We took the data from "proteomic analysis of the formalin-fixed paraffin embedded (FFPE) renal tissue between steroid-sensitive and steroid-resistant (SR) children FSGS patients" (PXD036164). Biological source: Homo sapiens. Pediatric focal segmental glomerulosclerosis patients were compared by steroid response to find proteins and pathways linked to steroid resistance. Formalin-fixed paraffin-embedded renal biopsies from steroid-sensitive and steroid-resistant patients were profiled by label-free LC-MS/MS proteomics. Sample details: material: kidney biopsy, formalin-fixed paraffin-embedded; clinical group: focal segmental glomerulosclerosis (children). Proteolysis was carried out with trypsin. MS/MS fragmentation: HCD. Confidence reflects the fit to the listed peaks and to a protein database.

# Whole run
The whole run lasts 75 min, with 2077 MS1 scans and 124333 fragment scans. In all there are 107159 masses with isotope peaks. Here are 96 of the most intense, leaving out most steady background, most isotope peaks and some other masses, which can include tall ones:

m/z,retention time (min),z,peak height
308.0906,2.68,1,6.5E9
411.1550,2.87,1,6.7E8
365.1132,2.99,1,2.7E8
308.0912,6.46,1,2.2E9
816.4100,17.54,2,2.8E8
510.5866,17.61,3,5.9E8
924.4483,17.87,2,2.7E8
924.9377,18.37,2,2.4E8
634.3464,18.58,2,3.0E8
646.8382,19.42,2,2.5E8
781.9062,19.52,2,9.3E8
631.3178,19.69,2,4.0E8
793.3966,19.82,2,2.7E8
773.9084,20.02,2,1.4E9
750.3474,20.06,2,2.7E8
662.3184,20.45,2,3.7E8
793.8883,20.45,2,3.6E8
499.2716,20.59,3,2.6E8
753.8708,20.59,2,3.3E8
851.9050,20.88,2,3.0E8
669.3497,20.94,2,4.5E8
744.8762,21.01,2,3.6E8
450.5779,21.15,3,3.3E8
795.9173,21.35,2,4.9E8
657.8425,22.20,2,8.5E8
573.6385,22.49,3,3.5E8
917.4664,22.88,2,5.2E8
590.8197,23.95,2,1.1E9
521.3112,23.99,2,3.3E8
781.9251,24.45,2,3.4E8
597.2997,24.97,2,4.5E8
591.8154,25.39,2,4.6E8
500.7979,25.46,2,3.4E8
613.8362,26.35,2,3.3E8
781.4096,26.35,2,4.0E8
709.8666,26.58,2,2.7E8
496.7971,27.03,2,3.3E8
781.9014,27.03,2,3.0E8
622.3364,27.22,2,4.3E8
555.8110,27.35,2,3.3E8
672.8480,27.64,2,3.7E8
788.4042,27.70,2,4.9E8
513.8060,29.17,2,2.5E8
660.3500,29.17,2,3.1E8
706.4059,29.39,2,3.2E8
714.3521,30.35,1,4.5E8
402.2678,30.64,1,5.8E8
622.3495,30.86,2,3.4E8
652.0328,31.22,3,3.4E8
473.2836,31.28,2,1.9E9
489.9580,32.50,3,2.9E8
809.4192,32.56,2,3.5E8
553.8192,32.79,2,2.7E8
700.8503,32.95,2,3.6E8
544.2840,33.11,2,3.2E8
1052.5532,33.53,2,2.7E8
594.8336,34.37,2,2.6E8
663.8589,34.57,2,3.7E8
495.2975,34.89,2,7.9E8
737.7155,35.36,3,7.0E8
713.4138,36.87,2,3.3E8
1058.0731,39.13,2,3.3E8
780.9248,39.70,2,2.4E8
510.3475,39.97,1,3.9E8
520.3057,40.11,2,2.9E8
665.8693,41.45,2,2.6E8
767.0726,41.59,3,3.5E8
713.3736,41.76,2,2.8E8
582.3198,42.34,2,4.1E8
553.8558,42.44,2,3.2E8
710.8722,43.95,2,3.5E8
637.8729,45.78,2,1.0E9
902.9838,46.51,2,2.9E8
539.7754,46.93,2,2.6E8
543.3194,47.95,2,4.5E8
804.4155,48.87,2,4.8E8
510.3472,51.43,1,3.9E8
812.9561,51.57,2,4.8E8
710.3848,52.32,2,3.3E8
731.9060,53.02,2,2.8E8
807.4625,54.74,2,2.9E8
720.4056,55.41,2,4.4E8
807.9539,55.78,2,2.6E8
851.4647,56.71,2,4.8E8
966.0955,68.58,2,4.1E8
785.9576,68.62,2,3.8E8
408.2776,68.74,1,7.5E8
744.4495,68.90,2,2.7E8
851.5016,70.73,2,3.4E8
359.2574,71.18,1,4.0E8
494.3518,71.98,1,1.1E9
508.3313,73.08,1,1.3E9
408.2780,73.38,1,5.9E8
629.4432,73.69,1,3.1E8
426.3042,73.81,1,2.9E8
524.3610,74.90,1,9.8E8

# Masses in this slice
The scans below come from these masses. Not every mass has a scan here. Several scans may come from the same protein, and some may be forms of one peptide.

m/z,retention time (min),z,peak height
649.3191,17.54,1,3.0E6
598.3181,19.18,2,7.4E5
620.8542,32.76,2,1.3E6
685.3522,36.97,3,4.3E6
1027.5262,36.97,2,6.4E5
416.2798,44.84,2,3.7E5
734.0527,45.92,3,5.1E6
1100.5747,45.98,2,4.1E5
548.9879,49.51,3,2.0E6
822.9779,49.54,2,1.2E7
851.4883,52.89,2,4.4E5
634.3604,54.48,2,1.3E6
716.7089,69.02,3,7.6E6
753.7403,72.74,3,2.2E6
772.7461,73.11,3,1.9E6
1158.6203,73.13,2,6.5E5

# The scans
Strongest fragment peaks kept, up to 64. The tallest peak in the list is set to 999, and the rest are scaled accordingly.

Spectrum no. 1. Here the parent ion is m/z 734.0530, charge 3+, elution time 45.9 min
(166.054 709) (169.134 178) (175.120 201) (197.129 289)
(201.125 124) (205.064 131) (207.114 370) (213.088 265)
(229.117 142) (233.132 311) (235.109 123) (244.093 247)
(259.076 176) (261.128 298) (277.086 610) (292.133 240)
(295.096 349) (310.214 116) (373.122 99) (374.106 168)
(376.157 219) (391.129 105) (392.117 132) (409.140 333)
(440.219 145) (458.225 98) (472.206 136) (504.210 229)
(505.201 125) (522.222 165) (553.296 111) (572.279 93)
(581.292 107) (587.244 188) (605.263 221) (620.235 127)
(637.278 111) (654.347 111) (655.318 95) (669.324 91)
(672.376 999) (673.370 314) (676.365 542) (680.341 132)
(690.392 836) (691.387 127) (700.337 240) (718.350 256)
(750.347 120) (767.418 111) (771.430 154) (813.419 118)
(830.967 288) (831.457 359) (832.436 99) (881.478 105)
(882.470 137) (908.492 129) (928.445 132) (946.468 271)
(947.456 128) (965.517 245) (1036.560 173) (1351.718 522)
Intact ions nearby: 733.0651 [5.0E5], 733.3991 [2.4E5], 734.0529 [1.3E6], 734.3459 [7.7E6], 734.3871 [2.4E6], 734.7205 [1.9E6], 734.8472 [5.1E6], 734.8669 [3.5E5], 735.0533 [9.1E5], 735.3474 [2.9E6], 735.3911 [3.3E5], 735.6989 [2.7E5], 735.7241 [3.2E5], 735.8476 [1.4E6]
Possible sequences:
#1 SFGM[+15.9949]TPVLPAFAGHVPEAVTR - 99%
Peaks accounted for: 175.120: y1, 672.376: y6, 771.430: y7, 908.492: y8, 965.517: y9, 1036.560: y10, 1351.718: y13, 676.365: y13(2+), 830.967: y16(2+), 881.478: y17(2+), 235.109: b2, 292.133: b3, 637.278: b6, 946.468: b9, 813.419: b16(2+), 654.347: y6-18, 928.445: b9-18, 207.114: a2, 310.214: PVL internal
Probable second peptide in the scan: M[+15.9949]LDQTLLDLNEM[+15.9949] (2+, m/z 734.35): 166.054: y1, 261.128: b2, 295.096: y2, 376.157: b3, 409.140: y3, 522.222: y4, 605.263: b5, 718.350: b6

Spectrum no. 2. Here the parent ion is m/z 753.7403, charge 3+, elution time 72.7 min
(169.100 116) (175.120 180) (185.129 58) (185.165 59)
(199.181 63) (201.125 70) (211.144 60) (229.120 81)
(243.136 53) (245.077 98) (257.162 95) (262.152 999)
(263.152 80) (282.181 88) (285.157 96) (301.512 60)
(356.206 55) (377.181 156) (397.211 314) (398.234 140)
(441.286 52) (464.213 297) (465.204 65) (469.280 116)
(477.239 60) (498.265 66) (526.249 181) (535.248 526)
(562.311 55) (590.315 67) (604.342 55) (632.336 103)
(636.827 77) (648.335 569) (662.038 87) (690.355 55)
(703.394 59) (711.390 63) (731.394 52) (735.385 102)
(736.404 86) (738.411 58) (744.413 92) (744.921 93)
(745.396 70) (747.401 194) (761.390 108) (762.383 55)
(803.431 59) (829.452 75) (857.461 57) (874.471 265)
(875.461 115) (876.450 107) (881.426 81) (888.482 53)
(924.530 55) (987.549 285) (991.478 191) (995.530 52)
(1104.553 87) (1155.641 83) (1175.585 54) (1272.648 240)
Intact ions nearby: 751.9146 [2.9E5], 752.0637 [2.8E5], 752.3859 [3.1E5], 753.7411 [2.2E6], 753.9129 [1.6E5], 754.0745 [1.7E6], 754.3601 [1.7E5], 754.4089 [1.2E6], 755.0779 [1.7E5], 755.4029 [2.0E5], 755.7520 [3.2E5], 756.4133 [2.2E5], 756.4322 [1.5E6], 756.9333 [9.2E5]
Possible sequences:
#1 AGGVLAYELLPALDEVLASDSR - 99%
Peaks accounted for: 175.120: y1, 262.152: y2, 377.181: y3, 464.213: y4, 535.248: y5, 648.335: y6, 747.401: y7, 876.450: y8, 991.478: y9, 1104.553: y10, 1175.585: y11, 1272.648: y12, 636.827: y12(2+), 285.157: b4, 398.234: b5, 469.280: b6, 632.336: b7, 761.390: b8, 874.471: b9, 987.549: b10, 1155.641: b12, 257.162: a4, 441.286: a6, 169.100: PA internal, 185.129: LA internal, 201.125: LD-28 internal, 211.144: LP internal, 229.120: LD internal, 243.136: EL internal, 245.077: DE internal, 282.181: LPA internal, 397.211: PALD internal, 477.239: LAYE internal, 526.249: PALDE internal

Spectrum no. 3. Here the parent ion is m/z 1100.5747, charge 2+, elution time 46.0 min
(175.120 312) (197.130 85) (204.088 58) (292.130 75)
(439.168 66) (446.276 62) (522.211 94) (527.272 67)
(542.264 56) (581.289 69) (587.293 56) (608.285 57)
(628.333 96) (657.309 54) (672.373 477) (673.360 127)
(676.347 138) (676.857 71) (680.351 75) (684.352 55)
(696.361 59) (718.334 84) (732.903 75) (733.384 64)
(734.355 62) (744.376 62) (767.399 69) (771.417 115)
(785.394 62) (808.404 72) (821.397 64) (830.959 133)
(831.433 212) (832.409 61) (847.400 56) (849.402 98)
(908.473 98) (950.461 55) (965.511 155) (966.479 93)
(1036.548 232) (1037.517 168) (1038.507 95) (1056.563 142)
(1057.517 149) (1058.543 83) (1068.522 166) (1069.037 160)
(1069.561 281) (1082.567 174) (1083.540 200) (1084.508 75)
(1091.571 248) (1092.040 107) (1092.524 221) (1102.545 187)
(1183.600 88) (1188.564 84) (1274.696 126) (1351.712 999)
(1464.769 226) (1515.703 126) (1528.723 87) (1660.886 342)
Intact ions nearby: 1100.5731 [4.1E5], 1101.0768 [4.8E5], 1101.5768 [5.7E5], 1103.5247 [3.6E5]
Same neutral mass as scan 1, in a different charge state and at about the same time. Recurring here: scan 1's b3, y1, y6, y9, y10, y13 and y16(2+).
Possible sequences:
#1 SFGM[+15.9949]TPVLPAFAGHVPEAVTR - 99%
Peaks accounted for: 175.120: y1, 446.276: y4, 672.373: y6, 965.511: y9, 1036.548: y10, 1183.600: y11, 1351.712: y13, 676.347: y13(2+), 1464.769: y14, 732.903: y14(2+), 1660.886: y16, 830.959: y16(2+), 292.130: b3, 439.168: b4, 849.402: b8, 522.211: b5-18, 718.334: b7-18, 1091.571: precursor-18(2+), 1092.040: precursor-17(2+)

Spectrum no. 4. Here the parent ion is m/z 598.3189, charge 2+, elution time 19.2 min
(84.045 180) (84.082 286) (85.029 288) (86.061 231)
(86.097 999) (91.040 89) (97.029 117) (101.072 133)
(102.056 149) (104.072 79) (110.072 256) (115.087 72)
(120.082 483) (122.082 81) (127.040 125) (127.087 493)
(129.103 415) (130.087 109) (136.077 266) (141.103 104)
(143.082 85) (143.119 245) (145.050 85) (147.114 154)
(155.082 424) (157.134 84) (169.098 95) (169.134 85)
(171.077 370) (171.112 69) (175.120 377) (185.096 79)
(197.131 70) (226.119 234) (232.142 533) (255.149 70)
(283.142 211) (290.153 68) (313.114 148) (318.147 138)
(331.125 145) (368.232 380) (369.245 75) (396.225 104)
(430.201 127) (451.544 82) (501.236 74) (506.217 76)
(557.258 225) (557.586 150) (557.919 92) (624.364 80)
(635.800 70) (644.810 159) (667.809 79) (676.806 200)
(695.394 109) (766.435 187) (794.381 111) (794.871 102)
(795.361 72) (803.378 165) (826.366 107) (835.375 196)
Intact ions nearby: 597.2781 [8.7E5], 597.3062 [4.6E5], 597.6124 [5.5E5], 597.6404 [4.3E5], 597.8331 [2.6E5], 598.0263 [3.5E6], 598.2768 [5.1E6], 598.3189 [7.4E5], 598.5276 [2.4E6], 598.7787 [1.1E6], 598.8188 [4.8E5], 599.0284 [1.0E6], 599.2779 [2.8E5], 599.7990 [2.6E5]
Possible sequences: unassigned

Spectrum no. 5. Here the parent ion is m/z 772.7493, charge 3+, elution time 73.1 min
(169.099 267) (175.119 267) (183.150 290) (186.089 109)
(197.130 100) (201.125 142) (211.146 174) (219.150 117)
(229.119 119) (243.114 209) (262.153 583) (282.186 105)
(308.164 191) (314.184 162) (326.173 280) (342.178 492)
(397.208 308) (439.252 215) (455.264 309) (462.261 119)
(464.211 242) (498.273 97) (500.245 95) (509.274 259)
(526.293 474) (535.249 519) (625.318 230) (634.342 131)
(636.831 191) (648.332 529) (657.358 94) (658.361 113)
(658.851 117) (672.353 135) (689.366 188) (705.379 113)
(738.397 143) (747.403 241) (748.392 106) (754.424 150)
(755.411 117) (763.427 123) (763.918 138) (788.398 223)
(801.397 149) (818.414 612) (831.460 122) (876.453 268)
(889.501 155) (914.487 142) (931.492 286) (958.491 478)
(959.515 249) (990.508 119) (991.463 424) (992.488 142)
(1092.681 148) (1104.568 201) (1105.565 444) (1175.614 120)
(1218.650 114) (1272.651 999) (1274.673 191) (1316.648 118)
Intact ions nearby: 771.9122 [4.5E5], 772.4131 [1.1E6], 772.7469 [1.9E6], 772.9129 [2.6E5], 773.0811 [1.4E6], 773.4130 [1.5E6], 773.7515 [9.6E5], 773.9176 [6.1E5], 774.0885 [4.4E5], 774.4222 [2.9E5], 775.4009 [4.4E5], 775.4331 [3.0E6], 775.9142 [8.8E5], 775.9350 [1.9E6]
Compared with scan 2, this peptide measures about 57.03 Da heavier. Recurring here: that scan's y5, y6, y7, y8, y9, y10, y12 and y12(2+). Moved by the same mass: scan 2's b4 to 342.178, b5 to 455.264, b7 to 689.366, b8 to 818.414, b9 to 931.492.
Possible sequences:
#1 [+57.0215]-AGGVLAYELLPALDEVLASDSR - 75%
#2 other - 25%
Peaks accounted for: 175.119: y1, 262.153: y2, 464.211: y4, 535.249: y5, 648.332: y6, 747.403: y7, 876.453: y8, 991.463: y9, 1104.568: y10, 1175.614: y11, 1272.651: y12, 636.831: y12(2+), 186.089: b2, 243.114: b3, 342.178: b4, 455.264: b5, 526.293: b6, 689.366: b7, 818.414: b8, 931.492: b9, 314.184: a4, 169.099: PA internal, 183.150: LP-28 internal, 201.125: LD-28 internal, 211.146: LP internal, 229.119: LD internal, 397.208: PALD internal, 625.318: PALDEV internal

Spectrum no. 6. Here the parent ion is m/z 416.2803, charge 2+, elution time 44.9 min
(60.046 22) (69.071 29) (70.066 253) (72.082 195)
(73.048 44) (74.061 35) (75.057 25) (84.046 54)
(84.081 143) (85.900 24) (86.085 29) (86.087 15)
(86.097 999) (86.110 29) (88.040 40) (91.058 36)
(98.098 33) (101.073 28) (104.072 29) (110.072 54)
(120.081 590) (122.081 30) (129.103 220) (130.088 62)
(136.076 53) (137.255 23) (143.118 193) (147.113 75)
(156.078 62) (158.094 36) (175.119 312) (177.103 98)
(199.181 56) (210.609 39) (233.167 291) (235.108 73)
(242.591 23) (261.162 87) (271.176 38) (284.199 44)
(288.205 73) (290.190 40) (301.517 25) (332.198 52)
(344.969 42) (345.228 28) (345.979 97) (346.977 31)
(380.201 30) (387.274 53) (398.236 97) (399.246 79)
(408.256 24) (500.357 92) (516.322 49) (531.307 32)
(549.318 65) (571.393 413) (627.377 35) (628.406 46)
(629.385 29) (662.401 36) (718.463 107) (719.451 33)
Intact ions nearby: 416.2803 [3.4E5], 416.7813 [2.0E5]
Possible sequences:
#1 LFALVLR - 99%
Peaks accounted for: 175.119: y1, 288.205: y2, 387.274: y3, 500.357: y4, 571.393: y5, 718.463: y6, 261.162: b2, 332.198: b3, 158.094: y1-17, 271.176: y2-17, 233.167: a2, 284.199: ALV internal, 72.082: Imm-V, 86.097: Imm-L/I, 120.081: Imm-F

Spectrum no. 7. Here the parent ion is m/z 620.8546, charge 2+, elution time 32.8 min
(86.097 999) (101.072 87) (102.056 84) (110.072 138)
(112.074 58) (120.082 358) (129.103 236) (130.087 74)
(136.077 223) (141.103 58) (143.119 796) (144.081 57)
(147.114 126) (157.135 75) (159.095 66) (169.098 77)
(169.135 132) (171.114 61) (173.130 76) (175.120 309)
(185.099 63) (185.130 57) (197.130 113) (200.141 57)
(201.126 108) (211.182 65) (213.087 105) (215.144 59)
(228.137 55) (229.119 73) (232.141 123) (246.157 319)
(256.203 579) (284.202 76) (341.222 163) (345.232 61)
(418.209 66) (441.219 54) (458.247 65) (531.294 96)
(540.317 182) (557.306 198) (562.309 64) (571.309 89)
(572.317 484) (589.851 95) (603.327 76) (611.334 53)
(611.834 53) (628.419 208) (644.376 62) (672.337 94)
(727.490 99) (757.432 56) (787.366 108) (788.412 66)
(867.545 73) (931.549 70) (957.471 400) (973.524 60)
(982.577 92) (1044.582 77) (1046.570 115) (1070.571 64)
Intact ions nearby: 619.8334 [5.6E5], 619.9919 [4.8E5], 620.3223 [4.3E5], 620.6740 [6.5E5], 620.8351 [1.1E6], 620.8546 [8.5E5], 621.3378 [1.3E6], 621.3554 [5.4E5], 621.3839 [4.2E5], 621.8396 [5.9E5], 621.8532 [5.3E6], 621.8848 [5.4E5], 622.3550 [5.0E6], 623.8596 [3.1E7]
Possible sequences:
#1 VPATN[+0.9840]LILGEGR - 85%
#2 other - 15%
Peaks accounted for: 175.120: y1, 232.141: y2, 418.209: y4, 531.294: y5, 644.376: y6, 973.524: y9, 1044.582: y10, 571.309: y11(2+), 197.130: b2, 562.309: y11-18(2+), 169.135: a2, 611.834: precursor-18(2+), 86.097: Imm-L/I, 102.056: Imm-E

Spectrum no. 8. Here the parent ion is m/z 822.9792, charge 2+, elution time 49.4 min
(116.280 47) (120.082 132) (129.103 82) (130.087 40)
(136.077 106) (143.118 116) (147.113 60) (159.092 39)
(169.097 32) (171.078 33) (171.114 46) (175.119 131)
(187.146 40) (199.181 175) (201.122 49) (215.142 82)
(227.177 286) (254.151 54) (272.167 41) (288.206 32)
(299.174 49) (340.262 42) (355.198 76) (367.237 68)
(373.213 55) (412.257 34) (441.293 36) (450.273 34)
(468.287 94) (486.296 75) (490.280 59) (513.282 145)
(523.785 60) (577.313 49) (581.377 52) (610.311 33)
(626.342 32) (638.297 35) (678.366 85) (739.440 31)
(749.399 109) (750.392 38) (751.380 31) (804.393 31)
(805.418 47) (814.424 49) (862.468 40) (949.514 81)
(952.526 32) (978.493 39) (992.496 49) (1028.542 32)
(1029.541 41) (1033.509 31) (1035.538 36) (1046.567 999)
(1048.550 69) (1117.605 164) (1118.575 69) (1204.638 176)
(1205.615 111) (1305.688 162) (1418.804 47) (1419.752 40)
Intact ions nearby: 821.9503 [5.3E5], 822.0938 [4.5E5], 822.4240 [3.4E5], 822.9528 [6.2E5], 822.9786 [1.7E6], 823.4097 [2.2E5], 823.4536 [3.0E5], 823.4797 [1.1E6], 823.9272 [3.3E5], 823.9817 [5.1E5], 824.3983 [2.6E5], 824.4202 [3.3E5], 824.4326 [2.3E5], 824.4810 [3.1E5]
Possible sequences:
#1 LLLTSAPSLATSPAFR - 99%
Peaks accounted for: 175.119: y1, 490.280: y4, 577.313: y5, 678.366: y6, 749.399: y7, 949.514: y9, 1046.567: y10, 523.785: y10(2+), 1117.605: y11, 1204.638: y12, 1305.688: y13, 227.177: b2, 340.262: b3, 1029.541: y10-17, 199.181: a2, 169.097: AP internal, 187.146: LT-28 internal, 201.122: SL internal, 215.142: LT internal, 373.213: LTSA internal, 120.082: Imm-F

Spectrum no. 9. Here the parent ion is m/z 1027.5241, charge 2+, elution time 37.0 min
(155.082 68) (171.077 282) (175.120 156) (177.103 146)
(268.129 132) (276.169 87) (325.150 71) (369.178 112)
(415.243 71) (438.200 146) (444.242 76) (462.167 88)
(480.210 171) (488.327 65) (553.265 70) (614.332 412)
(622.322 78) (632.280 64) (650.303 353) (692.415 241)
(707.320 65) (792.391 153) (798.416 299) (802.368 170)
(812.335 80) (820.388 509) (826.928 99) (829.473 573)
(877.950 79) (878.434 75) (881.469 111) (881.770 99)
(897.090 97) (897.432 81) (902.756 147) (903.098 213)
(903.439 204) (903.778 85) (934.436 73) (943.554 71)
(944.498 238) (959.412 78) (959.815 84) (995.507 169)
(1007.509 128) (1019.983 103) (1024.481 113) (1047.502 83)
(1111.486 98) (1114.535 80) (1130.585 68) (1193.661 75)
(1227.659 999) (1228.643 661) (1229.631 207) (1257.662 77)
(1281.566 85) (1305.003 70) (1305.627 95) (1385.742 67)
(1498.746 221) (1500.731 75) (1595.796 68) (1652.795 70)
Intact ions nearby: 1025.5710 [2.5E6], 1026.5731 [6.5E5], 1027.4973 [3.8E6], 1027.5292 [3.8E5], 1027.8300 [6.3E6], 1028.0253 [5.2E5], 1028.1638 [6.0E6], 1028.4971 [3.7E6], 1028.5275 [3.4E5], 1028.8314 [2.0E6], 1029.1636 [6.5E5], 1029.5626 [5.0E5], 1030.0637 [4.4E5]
Possible sequences:
#1 LADGPDEVHLSAIATM[+15.9949]ELR - 90%
Peaks accounted for: 175.120: y1, 1007.509: y9, 1257.662: y11, 877.950: y16(2+), 934.436: b9, 1047.502: b10, 1193.661: y11-64, 792.391: y14-17(2+)

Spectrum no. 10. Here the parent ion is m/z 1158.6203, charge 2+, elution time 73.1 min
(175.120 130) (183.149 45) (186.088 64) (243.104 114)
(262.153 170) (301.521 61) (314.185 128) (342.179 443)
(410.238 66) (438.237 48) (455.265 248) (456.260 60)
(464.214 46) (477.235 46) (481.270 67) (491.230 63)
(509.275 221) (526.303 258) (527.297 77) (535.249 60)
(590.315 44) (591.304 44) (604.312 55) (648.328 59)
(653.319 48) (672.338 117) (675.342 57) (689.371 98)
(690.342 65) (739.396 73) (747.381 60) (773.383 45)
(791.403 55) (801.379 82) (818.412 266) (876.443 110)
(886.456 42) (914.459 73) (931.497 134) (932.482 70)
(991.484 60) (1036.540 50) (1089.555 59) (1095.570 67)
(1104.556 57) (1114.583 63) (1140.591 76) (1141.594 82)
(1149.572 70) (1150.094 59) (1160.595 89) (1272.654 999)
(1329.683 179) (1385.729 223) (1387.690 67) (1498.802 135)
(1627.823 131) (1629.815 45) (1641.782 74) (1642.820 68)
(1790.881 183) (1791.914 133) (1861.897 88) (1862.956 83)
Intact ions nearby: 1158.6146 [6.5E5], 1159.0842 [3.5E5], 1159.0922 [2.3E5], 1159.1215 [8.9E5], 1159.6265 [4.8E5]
Relative to scan 2, this peptide measures about 57.03 Da heavier. Shared peaks include that scan's y2, y4, y5, y6, y8, y9, y10 and y12. Shifted by that mass: scan 2's b4 to 342.179, b5 to 455.265, b6 to 526.303, b7 to 689.371, b8 to 818.412.
Possible sequences:
#1 [+57.0215]-AGGVLAYELLPALDEVLASDSR - 65%
#2 other - 35%
Peaks accounted for: 175.120: y1, 262.153: y2, 464.214: y4, 535.249: y5, 648.328: y6, 876.443: y8, 991.484: y9, 1104.556: y10, 1272.654: y12, 1385.729: y13, 1498.802: y14, 186.088: b2, 243.104: b3, 342.179: b4, 455.265: b5, 526.303: b6, 689.371: b7, 818.412: b8, 931.497: b9, 314.185: a4, 1150.094: precursor-17(2+), 477.235: LAYE internal

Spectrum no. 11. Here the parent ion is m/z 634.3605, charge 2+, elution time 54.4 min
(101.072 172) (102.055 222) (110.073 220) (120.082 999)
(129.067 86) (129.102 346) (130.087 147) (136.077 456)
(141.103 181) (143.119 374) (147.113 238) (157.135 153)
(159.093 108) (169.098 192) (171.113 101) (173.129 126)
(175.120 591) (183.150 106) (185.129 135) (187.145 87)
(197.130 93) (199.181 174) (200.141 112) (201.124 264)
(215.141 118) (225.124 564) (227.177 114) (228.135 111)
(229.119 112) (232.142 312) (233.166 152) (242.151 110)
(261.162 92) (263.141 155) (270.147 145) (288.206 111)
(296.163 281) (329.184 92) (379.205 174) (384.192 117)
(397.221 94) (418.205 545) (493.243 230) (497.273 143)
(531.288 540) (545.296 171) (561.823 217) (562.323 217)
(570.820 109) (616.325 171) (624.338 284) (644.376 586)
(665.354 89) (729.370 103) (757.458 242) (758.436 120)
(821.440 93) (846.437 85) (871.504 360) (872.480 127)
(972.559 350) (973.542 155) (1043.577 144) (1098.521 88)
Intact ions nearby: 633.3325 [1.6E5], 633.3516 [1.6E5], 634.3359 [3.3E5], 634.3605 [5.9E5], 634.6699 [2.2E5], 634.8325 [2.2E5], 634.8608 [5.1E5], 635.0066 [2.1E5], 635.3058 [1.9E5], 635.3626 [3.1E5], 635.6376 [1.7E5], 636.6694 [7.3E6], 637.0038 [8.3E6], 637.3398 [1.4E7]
Against scan 7, the neutral mass is about 27.01 Da heavier. Recurring here: scan 7's y1, y2, y4, y5 and y6.
Possible sequences:
#1 [+27.9949]-VPATNLILGEGR - 90%
Peaks accounted for: 175.120: y1, 232.142: y2, 418.205: y4, 531.288: y5, 644.376: y6, 757.458: y7, 871.504: y8, 972.559: y9, 1043.577: y10, 570.820: y11(2+), 225.124: b2, 296.163: b3, 624.338: b6, 561.823: y11-18(2+), 379.205: b4-18, 493.243: b5-18, 197.130: a2, 141.103: PA-28 internal, 143.119: LG-28 internal, 169.098: PA internal, 171.113: LG internal, 199.181: LI-28 internal, 200.141: NL-28 internal, 227.177: LI internal, 228.135: NL internal, 270.147: PAT internal, 329.184: TNL internal, 384.192: PATN internal, 497.273: PATNL internal, 102.055: Imm-E, 562.323: y11-18(2+) M+1

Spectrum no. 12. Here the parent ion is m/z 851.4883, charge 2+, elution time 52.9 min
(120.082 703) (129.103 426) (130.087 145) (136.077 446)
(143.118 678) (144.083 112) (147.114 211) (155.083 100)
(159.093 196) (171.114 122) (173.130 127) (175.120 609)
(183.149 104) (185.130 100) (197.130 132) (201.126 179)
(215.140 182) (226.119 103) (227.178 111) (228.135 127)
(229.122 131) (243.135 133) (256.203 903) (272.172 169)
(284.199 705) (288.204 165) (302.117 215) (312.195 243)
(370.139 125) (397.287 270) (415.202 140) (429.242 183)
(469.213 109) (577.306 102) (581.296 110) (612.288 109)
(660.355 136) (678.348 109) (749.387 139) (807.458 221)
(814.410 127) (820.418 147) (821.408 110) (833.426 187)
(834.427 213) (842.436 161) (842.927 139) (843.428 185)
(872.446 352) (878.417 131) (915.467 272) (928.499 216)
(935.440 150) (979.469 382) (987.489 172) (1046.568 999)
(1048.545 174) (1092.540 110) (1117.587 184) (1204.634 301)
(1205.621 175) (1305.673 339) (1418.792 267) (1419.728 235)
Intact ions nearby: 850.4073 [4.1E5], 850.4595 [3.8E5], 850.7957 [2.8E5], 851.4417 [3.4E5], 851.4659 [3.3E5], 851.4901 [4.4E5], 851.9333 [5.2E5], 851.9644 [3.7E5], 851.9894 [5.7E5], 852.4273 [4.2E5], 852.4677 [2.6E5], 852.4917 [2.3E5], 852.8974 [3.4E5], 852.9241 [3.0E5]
Relative to scan 8, this peptide measures about 57.02 Da heavier. The peaks in common include that scan's y1, y5, y7, y10, y11, y12 and y13. Moved by the same mass: that scan's b2 to 284.199, b3 to 397.287.
Possible sequences:
#1 [+57.0215]-LLLTSAPSLATSPAFR - 90%
Peaks accounted for: 175.120: y1, 577.306: y5, 678.348: y6, 749.387: y7, 1046.568: y10, 1117.587: y11, 1204.634: y12, 1305.673: y13, 1418.792: y14, 171.114: b1, 284.199: b2, 397.287: b3, 660.355: y6-18, 143.118: a1, 256.203: a2, 173.130: SL-28 internal, 185.130: LA internal, 197.130: LT-18 internal, 201.126: SL internal, 215.140: LT internal, 227.178: LL internal, 120.082: Imm-F

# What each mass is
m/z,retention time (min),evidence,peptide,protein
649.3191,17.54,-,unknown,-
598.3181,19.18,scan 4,unknown,-
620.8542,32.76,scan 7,VPATN[+0.9840]LILGEGR,ACAD11
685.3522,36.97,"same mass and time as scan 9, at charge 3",LADGPDEVHLSAIATM[+15.9949]ELR,ACAD11
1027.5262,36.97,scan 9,LADGPDEVHLSAIATM[+15.9949]ELR,ACAD11
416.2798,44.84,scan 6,LFALVLR,INTS6 (or a close relative)
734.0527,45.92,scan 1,SFGM[+15.9949]TPVLPAFAGHVPEAVTR,NAGLU
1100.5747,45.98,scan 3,SFGM[+15.9949]TPVLPAFAGHVPEAVTR,NAGLU
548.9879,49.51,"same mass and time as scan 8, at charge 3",LLLTSAPSLATSPAFR,NAGLU
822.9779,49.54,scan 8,LLLTSAPSLATSPAFR,NAGLU
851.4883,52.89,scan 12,[+57.0215]-LLLTSAPSLATSPAFR,NAGLU
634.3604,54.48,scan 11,[+27.9949]-VPATNLILGEGR,ACAD11
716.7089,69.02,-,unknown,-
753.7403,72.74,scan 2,AGGVLAYELLPALDEVLASDSR,NAGLU
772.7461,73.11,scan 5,[+57.0215]-AGGVLAYELLPALDEVLASDSR (uncertain),"NAGLU, if the peptide is right"
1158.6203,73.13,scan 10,[+57.0215]-AGGVLAYELLPALDEVLASDSR (uncertain),"NAGLU, if the peptide is right"

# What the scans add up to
- Scans 1, 2, 3, 8 and 12: 3 peptides of Alpha-N-acetylglucosaminidase (NAGLU, P54802). These scans cover residues 235-255, 542-557 and 594-615 of its 743 residues. Scans 5 and 10 may belong here too.
- Scans 7, 9 and 11: 2 peptides of Acyl-CoA dehydrogenase family member 11 (ACAD11, Q709F0). These scans cover residues 608-619 and 752-770 of its 780 residues.